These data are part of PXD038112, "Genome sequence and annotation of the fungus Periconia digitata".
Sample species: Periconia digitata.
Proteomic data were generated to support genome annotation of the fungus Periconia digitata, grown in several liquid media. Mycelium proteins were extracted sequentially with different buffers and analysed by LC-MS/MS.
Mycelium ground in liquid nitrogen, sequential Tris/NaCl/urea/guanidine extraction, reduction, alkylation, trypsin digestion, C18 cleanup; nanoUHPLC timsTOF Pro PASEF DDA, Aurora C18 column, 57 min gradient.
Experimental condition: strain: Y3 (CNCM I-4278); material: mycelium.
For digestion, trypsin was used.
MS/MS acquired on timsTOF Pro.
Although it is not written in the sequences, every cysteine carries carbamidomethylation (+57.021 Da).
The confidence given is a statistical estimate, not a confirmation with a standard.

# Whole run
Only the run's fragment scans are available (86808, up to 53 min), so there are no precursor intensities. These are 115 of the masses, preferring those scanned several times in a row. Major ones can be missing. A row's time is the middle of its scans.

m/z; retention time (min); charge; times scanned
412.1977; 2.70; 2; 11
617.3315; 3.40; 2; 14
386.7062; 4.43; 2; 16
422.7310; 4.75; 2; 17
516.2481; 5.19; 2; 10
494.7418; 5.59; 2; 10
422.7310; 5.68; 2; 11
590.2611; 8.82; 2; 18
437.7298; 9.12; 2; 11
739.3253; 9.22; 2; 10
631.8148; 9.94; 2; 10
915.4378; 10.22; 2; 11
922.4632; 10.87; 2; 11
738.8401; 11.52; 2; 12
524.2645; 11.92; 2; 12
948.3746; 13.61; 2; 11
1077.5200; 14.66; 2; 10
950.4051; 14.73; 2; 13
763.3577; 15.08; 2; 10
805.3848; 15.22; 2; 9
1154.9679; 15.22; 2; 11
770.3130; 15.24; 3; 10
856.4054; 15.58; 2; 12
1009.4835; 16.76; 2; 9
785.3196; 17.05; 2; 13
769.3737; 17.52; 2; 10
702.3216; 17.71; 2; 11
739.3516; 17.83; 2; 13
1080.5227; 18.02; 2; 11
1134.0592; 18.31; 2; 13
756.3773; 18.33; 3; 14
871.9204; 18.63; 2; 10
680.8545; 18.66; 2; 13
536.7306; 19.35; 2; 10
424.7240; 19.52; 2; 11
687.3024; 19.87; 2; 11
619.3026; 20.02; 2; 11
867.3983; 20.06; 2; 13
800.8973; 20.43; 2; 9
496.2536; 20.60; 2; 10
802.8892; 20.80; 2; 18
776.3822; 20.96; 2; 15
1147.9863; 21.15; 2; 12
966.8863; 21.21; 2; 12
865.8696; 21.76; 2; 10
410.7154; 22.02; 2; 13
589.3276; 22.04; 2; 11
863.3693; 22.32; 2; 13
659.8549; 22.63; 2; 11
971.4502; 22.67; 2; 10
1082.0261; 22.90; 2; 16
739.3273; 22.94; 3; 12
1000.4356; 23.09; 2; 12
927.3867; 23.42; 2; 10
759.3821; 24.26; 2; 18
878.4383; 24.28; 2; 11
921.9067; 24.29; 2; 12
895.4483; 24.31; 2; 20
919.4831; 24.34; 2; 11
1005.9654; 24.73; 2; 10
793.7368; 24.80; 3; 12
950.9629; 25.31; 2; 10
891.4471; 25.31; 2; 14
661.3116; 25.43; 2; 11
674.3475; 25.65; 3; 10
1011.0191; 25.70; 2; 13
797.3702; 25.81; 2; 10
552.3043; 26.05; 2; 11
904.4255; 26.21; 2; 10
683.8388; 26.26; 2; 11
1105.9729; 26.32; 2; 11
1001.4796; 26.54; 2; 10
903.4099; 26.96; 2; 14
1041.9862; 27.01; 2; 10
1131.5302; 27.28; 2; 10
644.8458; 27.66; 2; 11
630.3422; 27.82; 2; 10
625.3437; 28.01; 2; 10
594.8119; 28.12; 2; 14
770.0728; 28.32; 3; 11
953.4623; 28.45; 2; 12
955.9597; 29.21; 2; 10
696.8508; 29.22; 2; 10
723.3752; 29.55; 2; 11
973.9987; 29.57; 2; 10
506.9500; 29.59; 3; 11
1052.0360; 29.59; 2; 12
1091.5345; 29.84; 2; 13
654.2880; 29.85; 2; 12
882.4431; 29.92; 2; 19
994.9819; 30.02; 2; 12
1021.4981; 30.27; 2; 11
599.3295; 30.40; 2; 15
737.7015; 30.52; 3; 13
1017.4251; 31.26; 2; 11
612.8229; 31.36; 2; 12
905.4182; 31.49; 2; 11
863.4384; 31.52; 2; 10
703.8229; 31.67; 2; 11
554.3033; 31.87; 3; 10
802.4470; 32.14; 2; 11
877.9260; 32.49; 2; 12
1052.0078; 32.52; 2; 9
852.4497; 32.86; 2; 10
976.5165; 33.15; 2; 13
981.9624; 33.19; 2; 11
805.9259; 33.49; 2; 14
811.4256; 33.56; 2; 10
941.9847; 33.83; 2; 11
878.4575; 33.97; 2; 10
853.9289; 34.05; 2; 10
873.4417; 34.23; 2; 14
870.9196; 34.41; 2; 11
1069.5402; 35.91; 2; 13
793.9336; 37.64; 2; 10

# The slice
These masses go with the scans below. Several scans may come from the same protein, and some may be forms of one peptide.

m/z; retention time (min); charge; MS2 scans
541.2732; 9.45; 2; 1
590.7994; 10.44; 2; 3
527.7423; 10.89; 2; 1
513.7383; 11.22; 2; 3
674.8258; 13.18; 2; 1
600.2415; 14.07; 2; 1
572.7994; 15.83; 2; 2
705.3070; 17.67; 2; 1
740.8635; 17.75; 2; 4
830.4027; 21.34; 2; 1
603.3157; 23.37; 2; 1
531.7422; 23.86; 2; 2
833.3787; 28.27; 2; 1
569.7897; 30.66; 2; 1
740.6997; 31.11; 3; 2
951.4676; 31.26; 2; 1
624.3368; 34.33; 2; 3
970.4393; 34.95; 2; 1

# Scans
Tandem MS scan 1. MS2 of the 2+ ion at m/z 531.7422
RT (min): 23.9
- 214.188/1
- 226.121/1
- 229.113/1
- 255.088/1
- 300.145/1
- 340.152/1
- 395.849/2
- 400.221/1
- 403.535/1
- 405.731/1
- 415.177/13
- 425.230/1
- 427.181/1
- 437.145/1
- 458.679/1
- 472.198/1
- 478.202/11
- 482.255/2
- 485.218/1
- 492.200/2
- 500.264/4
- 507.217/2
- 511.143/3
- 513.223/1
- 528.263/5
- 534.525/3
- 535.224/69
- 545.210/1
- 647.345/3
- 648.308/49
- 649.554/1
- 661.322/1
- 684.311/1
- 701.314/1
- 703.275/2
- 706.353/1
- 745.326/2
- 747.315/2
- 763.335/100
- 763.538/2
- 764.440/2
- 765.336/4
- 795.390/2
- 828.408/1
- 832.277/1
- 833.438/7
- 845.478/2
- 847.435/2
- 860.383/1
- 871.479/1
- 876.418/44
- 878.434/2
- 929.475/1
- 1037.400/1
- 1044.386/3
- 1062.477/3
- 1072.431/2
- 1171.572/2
Candidates, best first: {"GELDLGGMDR": "99%"}
Protein: Nucleoporin NUP37 (PDIGIT_LOCUS11965, A0A9W4UMS1)
Labelled peaks: {"b4": 415.177, "y4": 478.202, "a5": 500.264, "b5": 528.263, "y5": 535.224, "y6": 648.308, "y7-H2O": 745.326, "y7": 763.335, "y8": 876.418, "parent": 1062.477}

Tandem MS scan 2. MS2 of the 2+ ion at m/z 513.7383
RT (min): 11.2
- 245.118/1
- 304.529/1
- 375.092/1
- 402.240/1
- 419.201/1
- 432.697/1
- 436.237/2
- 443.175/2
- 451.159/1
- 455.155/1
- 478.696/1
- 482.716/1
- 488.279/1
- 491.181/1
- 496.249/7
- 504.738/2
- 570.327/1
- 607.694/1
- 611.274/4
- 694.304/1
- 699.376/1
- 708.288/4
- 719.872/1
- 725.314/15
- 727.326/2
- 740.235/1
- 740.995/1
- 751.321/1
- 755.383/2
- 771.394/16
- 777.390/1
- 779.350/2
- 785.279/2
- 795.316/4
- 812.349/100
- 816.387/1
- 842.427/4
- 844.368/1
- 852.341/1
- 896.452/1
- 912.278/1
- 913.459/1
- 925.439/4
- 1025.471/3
Candidates, best first: {"TLSNDSSFR": "99%"}
Protein: Arf-GAP domain-containing protein (PDIGIT_LOCUS10477, A0A9W4UJZ0)
Labelled peaks: {"y4": 496.249, "parent-H2O++": 504.738, "y5": 611.274, "y6-NH3": 708.288, "y6": 725.314, "y7-NH3": 795.316, "y7": 812.349, "y8": 925.439}

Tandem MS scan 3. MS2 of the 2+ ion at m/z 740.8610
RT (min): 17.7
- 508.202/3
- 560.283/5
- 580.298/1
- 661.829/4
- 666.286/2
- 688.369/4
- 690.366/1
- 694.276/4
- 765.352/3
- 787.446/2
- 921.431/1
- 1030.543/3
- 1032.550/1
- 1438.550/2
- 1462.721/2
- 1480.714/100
Candidates, best first: {"TGYEGWVKPGMQK": "99%"}
Protein: Arf-GAP domain-containing protein (PDIGIT_LOCUS10477, A0A9W4UJZ0)
Labelled peaks: {"b5": 508.202, "y5": 560.283, "y10++": 580.298, "y11++": 661.829, "a6": 666.286, "y6": 688.369, "b6": 694.276, "y7": 787.446, "b8": 921.431, "y9": 1030.543, "parent": 1480.714}

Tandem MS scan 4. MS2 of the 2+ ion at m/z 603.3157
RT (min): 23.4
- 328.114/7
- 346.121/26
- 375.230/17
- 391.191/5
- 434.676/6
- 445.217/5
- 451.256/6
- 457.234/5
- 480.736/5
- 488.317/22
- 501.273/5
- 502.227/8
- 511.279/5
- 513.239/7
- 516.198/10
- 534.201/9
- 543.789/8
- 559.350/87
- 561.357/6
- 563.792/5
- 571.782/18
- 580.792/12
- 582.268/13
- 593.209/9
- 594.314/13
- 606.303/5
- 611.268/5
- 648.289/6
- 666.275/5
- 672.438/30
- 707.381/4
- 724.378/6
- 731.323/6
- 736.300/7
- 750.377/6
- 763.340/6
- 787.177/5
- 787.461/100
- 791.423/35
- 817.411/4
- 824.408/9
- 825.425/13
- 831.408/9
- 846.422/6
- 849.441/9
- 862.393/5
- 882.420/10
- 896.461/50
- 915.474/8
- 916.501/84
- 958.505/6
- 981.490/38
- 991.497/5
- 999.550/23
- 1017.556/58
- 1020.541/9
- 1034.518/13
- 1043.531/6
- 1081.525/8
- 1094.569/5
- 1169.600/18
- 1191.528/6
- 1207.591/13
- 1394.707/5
Candidates, best first: {"TSTEDLALVTR": "99%"}
Protein: Sec39 domain-containing protein (PDIGIT_LOCUS6621, A0A9W4XM49)
Labelled peaks: {"int(TED-H2O)": 328.114, "int(TED)": 346.121, "y3": 375.230, "y4": 488.317, "b5-H2O": 516.198, "b5": 534.201, "y10-H2O++": 543.789, "y5": 559.350, "parent-H2O++": 594.314, "y6": 672.438, "y7": 787.461, "b8": 831.408, "y8": 916.501, "y9-H2O": 999.550, "y9": 1017.556}

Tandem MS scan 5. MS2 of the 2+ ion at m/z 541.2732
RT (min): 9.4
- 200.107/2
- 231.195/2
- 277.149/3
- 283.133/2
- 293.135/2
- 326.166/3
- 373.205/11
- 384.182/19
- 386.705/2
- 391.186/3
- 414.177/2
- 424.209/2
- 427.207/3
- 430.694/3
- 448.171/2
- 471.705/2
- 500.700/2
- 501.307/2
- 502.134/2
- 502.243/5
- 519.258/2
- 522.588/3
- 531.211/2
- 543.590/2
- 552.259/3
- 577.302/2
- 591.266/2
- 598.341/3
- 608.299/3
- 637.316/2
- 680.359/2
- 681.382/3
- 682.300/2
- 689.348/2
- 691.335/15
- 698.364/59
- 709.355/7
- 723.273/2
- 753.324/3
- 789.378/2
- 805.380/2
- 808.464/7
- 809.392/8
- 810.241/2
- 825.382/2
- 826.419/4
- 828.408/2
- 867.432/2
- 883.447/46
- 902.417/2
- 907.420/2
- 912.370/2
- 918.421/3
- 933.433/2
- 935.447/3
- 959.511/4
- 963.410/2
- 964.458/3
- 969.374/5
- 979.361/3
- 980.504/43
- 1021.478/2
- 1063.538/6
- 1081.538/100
Candidates, best first: {"TPGQPVEPEK": "99%"}
Protein: Large ribosomal subunit protein mL50 (PDIGIT_LOCUS13327, A0A9W4UPY2)
Labelled peaks: {"int(PVE)": 326.166, "y3": 373.205, "b4": 384.182, "y4": 502.243, "int(PVEPE)": 552.259, "int(PGQPVE)": 608.299, "y6-H2O": 680.359, "b7-H2O": 691.335, "y6": 698.364, "b7": 709.355, "b8-NH3": 789.378, "y7-NH3": 809.392, "y7": 826.419, "y8": 883.447, "b9-NH3": 918.421, "b9": 935.447, "y9": 980.504, "parent": 1081.538}

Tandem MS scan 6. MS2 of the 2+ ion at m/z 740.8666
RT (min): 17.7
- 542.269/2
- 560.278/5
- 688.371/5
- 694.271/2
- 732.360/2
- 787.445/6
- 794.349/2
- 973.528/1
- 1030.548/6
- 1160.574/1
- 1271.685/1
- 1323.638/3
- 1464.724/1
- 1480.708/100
The same precursor as scan 3 and at about the same time. Shared peaks include scan 3's b6, y5, y6, y7 and y9.
Candidates, best first: {"TGYEGWVKPGMQK": "90%"}
Protein: Arf-GAP domain-containing protein (PDIGIT_LOCUS10477, A0A9W4UJZ0)
Labelled peaks: {"y5": 560.278, "y6": 688.371, "b6": 694.271, "parent-NH3++": 732.360, "y7": 787.445, "y8": 973.528, "y9": 1030.548, "parent": 1480.708}

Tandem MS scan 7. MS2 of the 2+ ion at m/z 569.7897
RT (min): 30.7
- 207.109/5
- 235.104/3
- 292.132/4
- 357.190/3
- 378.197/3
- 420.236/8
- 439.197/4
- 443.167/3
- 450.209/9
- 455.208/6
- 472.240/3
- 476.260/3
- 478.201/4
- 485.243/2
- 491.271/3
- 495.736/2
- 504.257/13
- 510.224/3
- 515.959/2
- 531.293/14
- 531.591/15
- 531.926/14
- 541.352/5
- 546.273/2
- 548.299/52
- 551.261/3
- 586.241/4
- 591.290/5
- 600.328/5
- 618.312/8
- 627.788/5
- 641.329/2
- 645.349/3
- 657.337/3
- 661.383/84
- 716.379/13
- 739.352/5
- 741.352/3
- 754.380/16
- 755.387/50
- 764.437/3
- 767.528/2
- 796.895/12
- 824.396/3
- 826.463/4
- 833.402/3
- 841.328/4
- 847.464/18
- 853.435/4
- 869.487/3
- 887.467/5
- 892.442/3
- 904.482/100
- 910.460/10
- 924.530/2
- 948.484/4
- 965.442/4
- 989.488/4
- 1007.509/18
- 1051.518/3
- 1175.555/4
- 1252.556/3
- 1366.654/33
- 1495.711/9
Candidates, best first: {"SFGWLGASVSK": "90%"}
Protein: Arf-GAP domain-containing protein (PDIGIT_LOCUS10477, A0A9W4UJZ0)
Labelled peaks: {"a2": 207.109, "b2": 235.104, "b3": 292.132, "int(GWL)": 357.190, "y4": 420.236, "a4": 450.209, "b4": 478.201, "y5": 491.271, "int(FGWL)": 504.257, "y6": 548.299, "b5": 591.290, "y7": 661.383, "y8": 847.464, "y9-NH3": 887.467, "y9": 904.482}

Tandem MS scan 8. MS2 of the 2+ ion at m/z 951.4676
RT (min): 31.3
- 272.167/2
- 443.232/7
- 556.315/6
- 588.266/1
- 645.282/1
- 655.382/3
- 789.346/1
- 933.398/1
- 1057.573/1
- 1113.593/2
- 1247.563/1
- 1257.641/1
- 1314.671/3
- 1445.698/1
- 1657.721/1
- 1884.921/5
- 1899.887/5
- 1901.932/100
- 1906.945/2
Candidates, best first: {"LLDDMGGSGSNSLVIGNPR": "99%"}
Protein: Nucleoporin NUP37 (PDIGIT_LOCUS11965, A0A9W4UMS1)
Labelled peaks: {"y2": 272.167, "y4": 443.232, "y5": 556.315, "b5": 588.266, "b6": 645.282, "y6": 655.382, "b8": 789.346, "b10": 933.398, "y11": 1113.593, "b13": 1247.563, "y13": 1257.641, "y14": 1314.671, "y15": 1445.698, "y17-H2O": 1657.721, "parent": 1901.932}

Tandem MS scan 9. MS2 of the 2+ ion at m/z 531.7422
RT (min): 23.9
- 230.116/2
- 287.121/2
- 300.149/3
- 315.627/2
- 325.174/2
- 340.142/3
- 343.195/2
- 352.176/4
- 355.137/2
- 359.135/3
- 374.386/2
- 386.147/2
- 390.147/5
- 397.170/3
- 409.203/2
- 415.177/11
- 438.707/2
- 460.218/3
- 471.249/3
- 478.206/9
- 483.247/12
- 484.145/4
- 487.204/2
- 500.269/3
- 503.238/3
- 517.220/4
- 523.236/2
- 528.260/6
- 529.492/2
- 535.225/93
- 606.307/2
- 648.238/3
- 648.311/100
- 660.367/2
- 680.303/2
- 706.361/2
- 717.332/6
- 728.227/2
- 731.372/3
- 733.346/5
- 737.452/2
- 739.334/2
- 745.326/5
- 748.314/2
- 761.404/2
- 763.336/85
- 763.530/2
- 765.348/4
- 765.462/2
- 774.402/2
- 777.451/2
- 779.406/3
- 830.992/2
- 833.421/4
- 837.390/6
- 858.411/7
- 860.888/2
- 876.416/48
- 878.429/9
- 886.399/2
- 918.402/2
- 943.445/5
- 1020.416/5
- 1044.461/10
Same precursor as scan 1 and at about the same time. The peaks in common include scan 1's b4, b5, y4, y5, y6, y7 and y8.
Candidates, best first: {"GELDLGGMDR": "99%"}
Protein: Nucleoporin NUP37 (PDIGIT_LOCUS11965, A0A9W4UMS1)
Labelled peaks: {"b3": 300.149, "b4-H2O": 397.170, "b4": 415.177, "y8++": 438.707, "y4": 478.206, "a5": 500.269, "y9++": 503.238, "y5-H2O": 517.220, "parent-NH3++": 523.236, "b5": 528.260, "y5": 535.225, "y6": 648.311, "y7-H2O": 745.326, "y7": 763.336, "y8-H2O": 858.411, "y8": 876.416}

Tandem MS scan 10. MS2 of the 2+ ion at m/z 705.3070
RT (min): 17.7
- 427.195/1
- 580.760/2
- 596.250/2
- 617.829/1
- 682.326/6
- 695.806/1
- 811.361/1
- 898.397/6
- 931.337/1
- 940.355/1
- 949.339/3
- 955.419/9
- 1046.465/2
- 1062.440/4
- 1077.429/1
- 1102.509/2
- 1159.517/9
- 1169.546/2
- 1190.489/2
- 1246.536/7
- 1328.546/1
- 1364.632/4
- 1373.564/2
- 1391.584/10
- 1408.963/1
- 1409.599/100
Candidates, best first: {"YSGFGSEPDHWK": "99%"}
Protein: Arf-GAP domain-containing protein (PDIGIT_LOCUS10477, A0A9W4UJZ0)
Labelled peaks: {"y5": 682.326, "y6": 811.361, "y7": 898.397, "b9": 940.355, "y8": 955.419, "b10": 1077.429, "y9": 1102.509, "y10": 1159.517, "y11": 1246.536, "parent": 1409.599}

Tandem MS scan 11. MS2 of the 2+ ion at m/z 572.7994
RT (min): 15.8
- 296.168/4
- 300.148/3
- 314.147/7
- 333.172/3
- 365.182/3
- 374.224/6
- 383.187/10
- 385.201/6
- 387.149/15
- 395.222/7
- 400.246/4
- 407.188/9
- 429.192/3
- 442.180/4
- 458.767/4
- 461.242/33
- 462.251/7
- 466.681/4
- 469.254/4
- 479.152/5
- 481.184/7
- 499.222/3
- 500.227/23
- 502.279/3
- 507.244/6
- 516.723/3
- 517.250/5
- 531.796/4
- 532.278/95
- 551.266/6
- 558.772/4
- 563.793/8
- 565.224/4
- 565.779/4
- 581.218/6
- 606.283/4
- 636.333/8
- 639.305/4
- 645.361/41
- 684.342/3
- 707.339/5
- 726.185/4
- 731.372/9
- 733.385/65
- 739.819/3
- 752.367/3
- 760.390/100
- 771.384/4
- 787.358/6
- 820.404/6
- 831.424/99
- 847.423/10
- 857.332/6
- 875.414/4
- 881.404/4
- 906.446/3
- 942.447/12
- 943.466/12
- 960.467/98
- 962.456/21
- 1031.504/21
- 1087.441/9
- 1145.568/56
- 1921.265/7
Candidates, best first: {"LAEADIASQAR": "99%"}
Protein: Arf-GAP domain-containing protein (PDIGIT_LOCUS10477, A0A9W4UJZ0)
Labelled peaks: {"b4": 385.201, "int(AEAD)": 387.149, "int(EADI)": 429.192, "y4": 461.242, "b5": 500.227, "y10-H2O++": 507.244, "y5": 532.278, "parent-H2O++": 563.793, "y6": 645.361, "b7": 684.342, "y7": 760.390, "b8": 771.384, "y8": 831.424, "y9-H2O": 942.447, "y9": 960.467, "y10": 1031.504}

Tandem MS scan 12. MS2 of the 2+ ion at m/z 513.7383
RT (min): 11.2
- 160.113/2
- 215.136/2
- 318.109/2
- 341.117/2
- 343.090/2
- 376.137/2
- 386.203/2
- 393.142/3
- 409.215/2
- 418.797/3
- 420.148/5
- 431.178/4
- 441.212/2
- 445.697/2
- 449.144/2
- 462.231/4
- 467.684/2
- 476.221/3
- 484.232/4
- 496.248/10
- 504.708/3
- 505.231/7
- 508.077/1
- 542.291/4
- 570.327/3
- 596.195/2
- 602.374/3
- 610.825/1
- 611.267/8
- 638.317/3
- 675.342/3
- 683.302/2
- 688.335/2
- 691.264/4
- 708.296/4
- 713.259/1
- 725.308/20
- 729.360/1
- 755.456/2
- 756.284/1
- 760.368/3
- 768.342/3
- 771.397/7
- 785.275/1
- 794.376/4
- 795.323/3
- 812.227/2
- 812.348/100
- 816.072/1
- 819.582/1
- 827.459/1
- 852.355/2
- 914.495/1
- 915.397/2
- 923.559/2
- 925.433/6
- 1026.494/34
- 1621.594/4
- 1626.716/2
The same precursor as scan 2 and at about the same time. Recurring here: that scan's y4, y5, y6, y7 and y8.
Candidates, best first: {"TLSNDSSFR": "99%"}
Protein: Arf-GAP domain-containing protein (PDIGIT_LOCUS10477, A0A9W4UJZ0)
Labelled peaks: {"b2": 215.136, "y3": 409.215, "y4": 496.248, "parent-NH3++": 505.231, "y5": 611.267, "y6-NH3": 708.296, "y6": 725.308, "y7-NH3": 795.323, "y7": 812.348, "b8": 852.355, "y8": 925.433}

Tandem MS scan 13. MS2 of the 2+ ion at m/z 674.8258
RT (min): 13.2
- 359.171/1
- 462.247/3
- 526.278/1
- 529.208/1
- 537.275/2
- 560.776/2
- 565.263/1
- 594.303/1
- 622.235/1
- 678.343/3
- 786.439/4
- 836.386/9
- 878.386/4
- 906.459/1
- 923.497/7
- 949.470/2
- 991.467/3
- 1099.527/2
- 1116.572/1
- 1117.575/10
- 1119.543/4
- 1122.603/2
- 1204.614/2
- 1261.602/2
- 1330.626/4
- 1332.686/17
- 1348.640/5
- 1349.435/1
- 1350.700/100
Candidates, best first: {"SGSPALGTNAMSQK": "90%"}
Protein: Arf-GAP domain-containing protein (PDIGIT_LOCUS10477, A0A9W4UJZ0)
Labelled peaks: {"y8": 836.386, "y9": 949.470, "y11-H2O": 1099.527, "y11": 1117.575, "y12": 1204.614, "y13": 1261.602, "parent": 1348.640}

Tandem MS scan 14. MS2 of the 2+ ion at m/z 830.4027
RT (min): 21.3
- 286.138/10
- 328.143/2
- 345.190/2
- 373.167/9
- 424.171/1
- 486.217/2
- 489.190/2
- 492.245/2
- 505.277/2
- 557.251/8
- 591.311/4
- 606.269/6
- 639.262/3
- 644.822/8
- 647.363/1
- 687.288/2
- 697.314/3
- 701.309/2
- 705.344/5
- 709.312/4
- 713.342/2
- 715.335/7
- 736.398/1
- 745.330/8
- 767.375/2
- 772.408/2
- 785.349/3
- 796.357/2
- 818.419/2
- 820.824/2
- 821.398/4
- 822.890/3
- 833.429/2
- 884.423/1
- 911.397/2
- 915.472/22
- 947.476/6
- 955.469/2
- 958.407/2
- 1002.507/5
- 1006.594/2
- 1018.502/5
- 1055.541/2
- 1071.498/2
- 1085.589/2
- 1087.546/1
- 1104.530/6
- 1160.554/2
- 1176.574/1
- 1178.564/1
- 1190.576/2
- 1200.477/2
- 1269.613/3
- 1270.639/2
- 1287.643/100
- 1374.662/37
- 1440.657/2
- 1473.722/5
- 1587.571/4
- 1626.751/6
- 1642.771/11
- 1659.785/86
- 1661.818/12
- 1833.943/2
Candidates, best first: {"ADVSPSTSPIVDADSAK": "99%"}
Protein: Large ribosomal subunit protein mL50 (PDIGIT_LOCUS13327, A0A9W4UPY2)
Labelled peaks: {"b3": 286.138, "b4": 373.167, "b6": 557.251, "y6": 606.269, "y7": 705.344, "b8": 745.330, "y8": 818.419, "parent-H2O++": 821.398, "y9": 915.472, "b10": 955.469, "y10": 1002.507, "y12": 1190.576, "y13-H2O": 1269.613, "y13": 1287.643, "y14": 1374.662, "y15": 1473.722, "parent": 1659.785}

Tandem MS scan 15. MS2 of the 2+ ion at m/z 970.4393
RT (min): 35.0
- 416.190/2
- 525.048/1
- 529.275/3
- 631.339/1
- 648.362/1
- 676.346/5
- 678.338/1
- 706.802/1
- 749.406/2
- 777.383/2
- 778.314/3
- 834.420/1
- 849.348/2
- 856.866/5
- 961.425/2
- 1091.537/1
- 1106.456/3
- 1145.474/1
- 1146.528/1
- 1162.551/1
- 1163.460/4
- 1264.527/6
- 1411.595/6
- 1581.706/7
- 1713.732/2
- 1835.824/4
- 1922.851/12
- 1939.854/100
Candidates, best first: {"NLMGLFTGEQAEDEETR": "99%"}
Protein: Nucleoporin NUP37 (PDIGIT_LOCUS11965, A0A9W4UMS1)
Labelled peaks: {"b4": 416.190, "b5": 529.275, "b6": 676.346, "b7": 777.383, "y6": 778.314, "b8": 834.420, "y7": 849.348, "y15++": 856.866, "parent-H2O++": 961.425, "b10": 1091.537, "y9": 1106.456, "y10-H2O": 1145.474, "b11": 1162.551, "y10": 1163.460, "y11": 1264.527, "y12": 1411.595, "y14": 1581.706, "parent": 1939.854}

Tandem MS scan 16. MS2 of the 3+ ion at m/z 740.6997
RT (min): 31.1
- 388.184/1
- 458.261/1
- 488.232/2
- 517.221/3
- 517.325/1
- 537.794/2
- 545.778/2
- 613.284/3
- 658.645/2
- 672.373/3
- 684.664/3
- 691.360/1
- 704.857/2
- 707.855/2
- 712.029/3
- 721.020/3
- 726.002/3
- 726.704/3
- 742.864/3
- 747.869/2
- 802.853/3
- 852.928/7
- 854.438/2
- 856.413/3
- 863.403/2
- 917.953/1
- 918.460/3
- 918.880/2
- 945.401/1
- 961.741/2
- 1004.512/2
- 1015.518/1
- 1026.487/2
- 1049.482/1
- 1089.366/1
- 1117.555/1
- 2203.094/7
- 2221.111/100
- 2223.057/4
Candidates, best first: {"LGESEPIGAHVDPFDPTSPVR": "90%"}
Protein: Large ribosomal subunit protein mL50 (PDIGIT_LOCUS13327, A0A9W4UPY2)
Labelled peaks: {"b11++": 545.778, "b6": 613.284, "y14++": 747.869, "y16++": 852.928, "b9": 854.438, "y8": 918.460, "y9": 1015.518}

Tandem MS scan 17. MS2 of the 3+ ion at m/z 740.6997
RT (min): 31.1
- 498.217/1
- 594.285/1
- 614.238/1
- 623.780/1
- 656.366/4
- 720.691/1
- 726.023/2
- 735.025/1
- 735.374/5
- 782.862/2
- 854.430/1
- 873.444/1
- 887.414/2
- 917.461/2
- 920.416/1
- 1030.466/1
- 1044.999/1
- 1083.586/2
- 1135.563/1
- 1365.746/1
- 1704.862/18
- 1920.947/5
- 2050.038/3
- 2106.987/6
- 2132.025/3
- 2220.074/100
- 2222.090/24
Candidates, best first: {"LGESEPIGAHVDPFDPTSPVR": "90%"}
Protein: Large ribosomal subunit protein mL50 (PDIGIT_LOCUS13327, A0A9W4UPY2)
Labelled peaks: {"b5-H2O": 498.217, "b12-H2O++": 594.285, "y6": 656.366, "parent-NH3+++": 735.025, "b15++": 782.862, "b9": 854.430, "y17++": 917.461, "y20-H2O++": 1044.999, "y16": 1704.862, "y18": 1920.947, "y20": 2106.987, "parent": 2220.074}

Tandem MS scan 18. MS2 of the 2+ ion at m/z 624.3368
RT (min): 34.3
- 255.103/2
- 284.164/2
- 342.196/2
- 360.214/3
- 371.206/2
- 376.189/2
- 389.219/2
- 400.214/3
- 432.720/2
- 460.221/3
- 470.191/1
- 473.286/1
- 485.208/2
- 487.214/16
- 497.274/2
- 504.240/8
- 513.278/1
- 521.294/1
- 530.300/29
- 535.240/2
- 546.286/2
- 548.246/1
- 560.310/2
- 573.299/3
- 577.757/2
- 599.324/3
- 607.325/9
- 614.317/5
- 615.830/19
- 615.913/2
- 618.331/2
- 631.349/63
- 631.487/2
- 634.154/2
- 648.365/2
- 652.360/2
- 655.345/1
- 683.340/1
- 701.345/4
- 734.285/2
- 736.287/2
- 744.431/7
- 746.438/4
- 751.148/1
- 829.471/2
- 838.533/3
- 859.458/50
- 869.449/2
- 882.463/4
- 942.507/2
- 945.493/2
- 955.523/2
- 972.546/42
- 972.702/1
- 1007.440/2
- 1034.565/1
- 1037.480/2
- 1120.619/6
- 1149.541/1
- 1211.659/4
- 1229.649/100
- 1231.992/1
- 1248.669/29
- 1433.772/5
Candidates, best first: {"QFLDLTGLANR": "99%"}
Protein: Large ribosomal subunit protein mL50 (PDIGIT_LOCUS13327, A0A9W4UPY2)
Labelled peaks: {"b3-H2O": 371.206, "b3": 389.219, "y4": 473.286, "b4-NH3": 487.214, "b4": 504.240, "y5-NH3": 513.278, "y5": 530.300, "y10++": 560.310, "b5-H2O": 599.324, "y6-NH3": 614.317, "parent-NH3++": 615.830, "y6": 631.349, "b6-NH3": 701.345, "y7": 744.431, "y8": 859.458, "b9-NH3": 942.507, "y9-NH3": 955.523, "y9": 972.546}

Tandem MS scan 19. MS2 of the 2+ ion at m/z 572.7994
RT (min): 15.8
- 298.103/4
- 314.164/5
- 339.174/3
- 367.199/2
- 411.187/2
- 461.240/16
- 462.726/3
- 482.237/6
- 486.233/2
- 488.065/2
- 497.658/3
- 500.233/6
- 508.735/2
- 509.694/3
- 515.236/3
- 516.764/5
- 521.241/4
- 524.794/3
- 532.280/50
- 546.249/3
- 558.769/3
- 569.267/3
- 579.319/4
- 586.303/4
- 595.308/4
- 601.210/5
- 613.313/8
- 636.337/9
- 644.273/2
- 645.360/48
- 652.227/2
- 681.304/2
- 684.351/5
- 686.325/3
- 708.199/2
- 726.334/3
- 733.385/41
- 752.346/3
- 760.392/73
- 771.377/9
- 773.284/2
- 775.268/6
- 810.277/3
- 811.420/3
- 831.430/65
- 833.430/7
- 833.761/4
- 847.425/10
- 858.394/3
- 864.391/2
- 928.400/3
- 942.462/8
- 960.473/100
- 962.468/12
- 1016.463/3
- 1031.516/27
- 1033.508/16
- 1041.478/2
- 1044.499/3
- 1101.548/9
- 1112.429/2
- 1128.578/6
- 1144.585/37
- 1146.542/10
Same precursor as scan 11 and at about the same time. The peaks in common include scan 11's b8, y4, y5, y6, y7, y8, y9 and y10.
Candidates, best first: {"LAEADIASQAR": "99%"}
Protein: Arf-GAP domain-containing protein (PDIGIT_LOCUS10477, A0A9W4UJZ0)
Labelled peaks: {"b3": 314.164, "b4-H2O": 367.199, "y4": 461.240, "b5": 500.233, "y5": 532.280, "b6-H2O": 595.308, "b6": 613.313, "y6": 645.360, "b7": 684.351, "y7": 760.392, "b8": 771.377, "y8": 831.430, "y9-H2O": 942.462, "y9": 960.473, "y10": 1031.516, "parent": 1144.585}

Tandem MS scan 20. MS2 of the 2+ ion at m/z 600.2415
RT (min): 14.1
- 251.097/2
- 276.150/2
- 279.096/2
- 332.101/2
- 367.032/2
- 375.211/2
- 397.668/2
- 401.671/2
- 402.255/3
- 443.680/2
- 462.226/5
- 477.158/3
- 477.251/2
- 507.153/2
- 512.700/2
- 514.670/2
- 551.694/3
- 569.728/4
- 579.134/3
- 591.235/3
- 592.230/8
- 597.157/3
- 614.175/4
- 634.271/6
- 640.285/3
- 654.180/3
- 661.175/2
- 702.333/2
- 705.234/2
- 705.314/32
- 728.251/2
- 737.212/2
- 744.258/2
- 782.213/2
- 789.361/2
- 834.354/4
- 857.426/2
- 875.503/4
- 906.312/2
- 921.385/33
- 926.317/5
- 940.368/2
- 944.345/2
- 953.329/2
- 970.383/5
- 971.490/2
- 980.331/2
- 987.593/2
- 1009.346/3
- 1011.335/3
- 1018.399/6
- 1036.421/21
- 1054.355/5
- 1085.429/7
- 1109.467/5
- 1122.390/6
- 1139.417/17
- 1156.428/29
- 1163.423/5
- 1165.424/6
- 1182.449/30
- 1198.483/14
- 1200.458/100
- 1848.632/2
Candidates, best first: {"YDSEAGDEWK": "99%"}
Protein: Arf-GAP domain-containing protein (PDIGIT_LOCUS10477, A0A9W4UJZ0)
Labelled peaks: {"a2": 251.097, "b2": 279.096, "y3": 462.226, "b4-H2O": 477.158, "parent-H2O++": 591.235, "y5": 634.271, "y6": 705.314, "y7": 834.354, "y8": 921.385, "y9-H2O": 1018.399, "y9": 1036.421}

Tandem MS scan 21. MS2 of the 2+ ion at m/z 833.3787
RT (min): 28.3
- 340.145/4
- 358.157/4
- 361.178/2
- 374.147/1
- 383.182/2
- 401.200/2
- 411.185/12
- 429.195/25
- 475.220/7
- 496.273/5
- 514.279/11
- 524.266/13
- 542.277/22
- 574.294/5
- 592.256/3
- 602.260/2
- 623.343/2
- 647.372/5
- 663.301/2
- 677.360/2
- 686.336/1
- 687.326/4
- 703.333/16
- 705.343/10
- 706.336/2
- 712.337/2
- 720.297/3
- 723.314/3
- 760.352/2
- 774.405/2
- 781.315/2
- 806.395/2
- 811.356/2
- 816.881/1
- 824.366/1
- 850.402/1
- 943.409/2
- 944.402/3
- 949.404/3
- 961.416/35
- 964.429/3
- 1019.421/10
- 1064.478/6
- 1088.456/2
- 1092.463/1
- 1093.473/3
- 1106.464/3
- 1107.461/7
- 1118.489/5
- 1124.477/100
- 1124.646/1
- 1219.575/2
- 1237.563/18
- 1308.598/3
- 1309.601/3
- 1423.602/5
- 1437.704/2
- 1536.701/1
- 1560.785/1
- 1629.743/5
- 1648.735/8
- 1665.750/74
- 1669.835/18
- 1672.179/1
Candidates, best first: {"ELDAIYEEEVNGER": "99%"}
Protein: Large ribosomal subunit protein mL50 (PDIGIT_LOCUS13327, A0A9W4UPY2)
Labelled peaks: {"b3-H2O": 340.145, "b3": 358.157, "y3": 361.178, "a4": 401.200, "b4-H2O": 411.185, "b4": 429.195, "y4": 475.220, "b5-H2O": 524.266, "b5": 542.277, "y5": 574.294, "b6-H2O": 687.326, "y6": 703.333, "b6": 705.343, "y13-NH3++": 760.352, "parent-H2O++": 824.366, "y8-H2O": 943.409, "y8-NH3": 944.402, "y8": 961.416, "b9": 1092.463, "y9-H2O": 1106.464, "y9-NH3": 1107.461, "y9": 1124.477, "y10": 1237.563, "y11": 1308.598, "y11 M+1": 1309.601, "y13": 1536.701, "parent": 1665.750}

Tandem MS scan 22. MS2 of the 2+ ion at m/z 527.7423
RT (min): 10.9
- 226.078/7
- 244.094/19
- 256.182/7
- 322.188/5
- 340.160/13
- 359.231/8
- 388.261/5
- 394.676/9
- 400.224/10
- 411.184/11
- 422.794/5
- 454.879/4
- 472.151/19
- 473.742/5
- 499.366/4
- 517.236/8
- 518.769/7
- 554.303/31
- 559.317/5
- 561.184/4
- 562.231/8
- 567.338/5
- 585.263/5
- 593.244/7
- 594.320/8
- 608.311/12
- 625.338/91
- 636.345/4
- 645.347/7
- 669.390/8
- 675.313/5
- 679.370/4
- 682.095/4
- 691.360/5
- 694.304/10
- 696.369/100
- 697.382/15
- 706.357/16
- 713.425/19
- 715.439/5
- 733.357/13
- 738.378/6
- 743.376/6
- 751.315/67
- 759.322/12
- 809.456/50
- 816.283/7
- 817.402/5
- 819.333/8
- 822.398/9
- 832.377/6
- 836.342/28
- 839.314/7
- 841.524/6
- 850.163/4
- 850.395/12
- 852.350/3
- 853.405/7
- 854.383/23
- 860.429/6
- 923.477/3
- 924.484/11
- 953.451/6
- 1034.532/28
Candidates, best first: {"GFVGTSDSER": "70%"}
Protein: Nucleoporin NUP37 (PDIGIT_LOCUS11965, A0A9W4UMS1), if the peptide is right
Labelled peaks: {"y5": 593.244, "y6": 694.304, "b8": 751.315, "y8-H2O": 832.377, "y8": 850.395}

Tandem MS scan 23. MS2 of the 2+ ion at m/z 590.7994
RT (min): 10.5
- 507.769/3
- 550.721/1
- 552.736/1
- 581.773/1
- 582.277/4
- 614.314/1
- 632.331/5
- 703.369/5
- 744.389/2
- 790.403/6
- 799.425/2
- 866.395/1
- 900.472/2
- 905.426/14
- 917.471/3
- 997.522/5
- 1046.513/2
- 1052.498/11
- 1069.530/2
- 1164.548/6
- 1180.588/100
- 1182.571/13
Candidates, best first: {"KFDSASIQER": "99%"}
Protein: Arf-GAP domain-containing protein (PDIGIT_LOCUS10477, A0A9W4UJZ0)
Labelled peaks: {"parent-NH3++": 582.277, "y5-H2O": 614.314, "y5": 632.331, "y6": 703.369, "y7": 790.403, "y8": 905.426, "y9": 1052.498, "parent": 1180.588}

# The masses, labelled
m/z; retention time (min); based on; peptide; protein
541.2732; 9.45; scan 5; TPGQPVEPEK; Large ribosomal subunit protein mL50 (A0A9W4UPY2)
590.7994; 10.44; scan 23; KFDSASIQER; Arf-GAP domain-containing protein (A0A9W4UJZ0)
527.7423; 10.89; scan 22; GFVGTSDSER (uncertain); Nucleoporin NUP37 (A0A9W4UMS1), if the peptide is right
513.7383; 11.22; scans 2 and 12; TLSNDSSFR; Arf-GAP domain-containing protein (A0A9W4UJZ0)
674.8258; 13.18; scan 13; SGSPALGTNAMSQK; Arf-GAP domain-containing protein (A0A9W4UJZ0)
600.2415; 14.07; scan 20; YDSEAGDEWK; Arf-GAP domain-containing protein (A0A9W4UJZ0)
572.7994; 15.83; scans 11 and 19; LAEADIASQAR; Arf-GAP domain-containing protein (A0A9W4UJZ0)
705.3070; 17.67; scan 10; YSGFGSEPDHWK; Arf-GAP domain-containing protein (A0A9W4UJZ0)
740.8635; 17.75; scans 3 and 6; TGYEGWVKPGMQK; Arf-GAP domain-containing protein (A0A9W4UJZ0)
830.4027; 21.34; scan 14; ADVSPSTSPIVDADSAK; Large ribosomal subunit protein mL50 (A0A9W4UPY2)
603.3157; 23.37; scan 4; TSTEDLALVTR; Sec39 domain-containing protein (A0A9W4XM49)
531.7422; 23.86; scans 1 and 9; GELDLGGMDR; Nucleoporin NUP37 (A0A9W4UMS1)
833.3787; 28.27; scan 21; ELDAIYEEEVNGER; Large ribosomal subunit protein mL50 (A0A9W4UPY2)
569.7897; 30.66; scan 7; SFGWLGASVSK; Arf-GAP domain-containing protein (A0A9W4UJZ0)
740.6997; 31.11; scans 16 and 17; LGESEPIGAHVDPFDPTSPVR; Large ribosomal subunit protein mL50 (A0A9W4UPY2)
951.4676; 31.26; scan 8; LLDDMGGSGSNSLVIGNPR; Nucleoporin NUP37 (A0A9W4UMS1)
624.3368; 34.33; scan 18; QFLDLTGLANR; Large ribosomal subunit protein mL50 (A0A9W4UPY2)
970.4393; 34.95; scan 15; NLMGLFTGEQAEDEETR; Nucleoporin NUP37 (A0A9W4UMS1)

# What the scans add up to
- Scans 1, 8, 9 and 15: 3 peptides of Nucleoporin NUP37 (PDIGIT_LOCUS11965, A0A9W4UMS1). These scans cover residues 598-614 and 624-652 of its 661 residues. Scan 22 may belong here too.
- Scans 2, 3, 6, 7, 10, 11, 12, 13, 19, 20 and 23: 8 peptides of Arf-GAP domain-containing protein (PDIGIT_LOCUS10477, A0A9W4UJZ0). These scans cover residues 105-124, 177-199, 228-239, 264-274 and 278-301 of its 409 residues.
- Scans 5, 14, 16, 17, 18 and 21: 5 peptides of Large ribosomal subunit protein mL50 (PDIGIT_LOCUS13327, A0A9W4UPY2). These scans cover residues 77-97, 118-131, 237-247 and 384-410 of its 648 residues.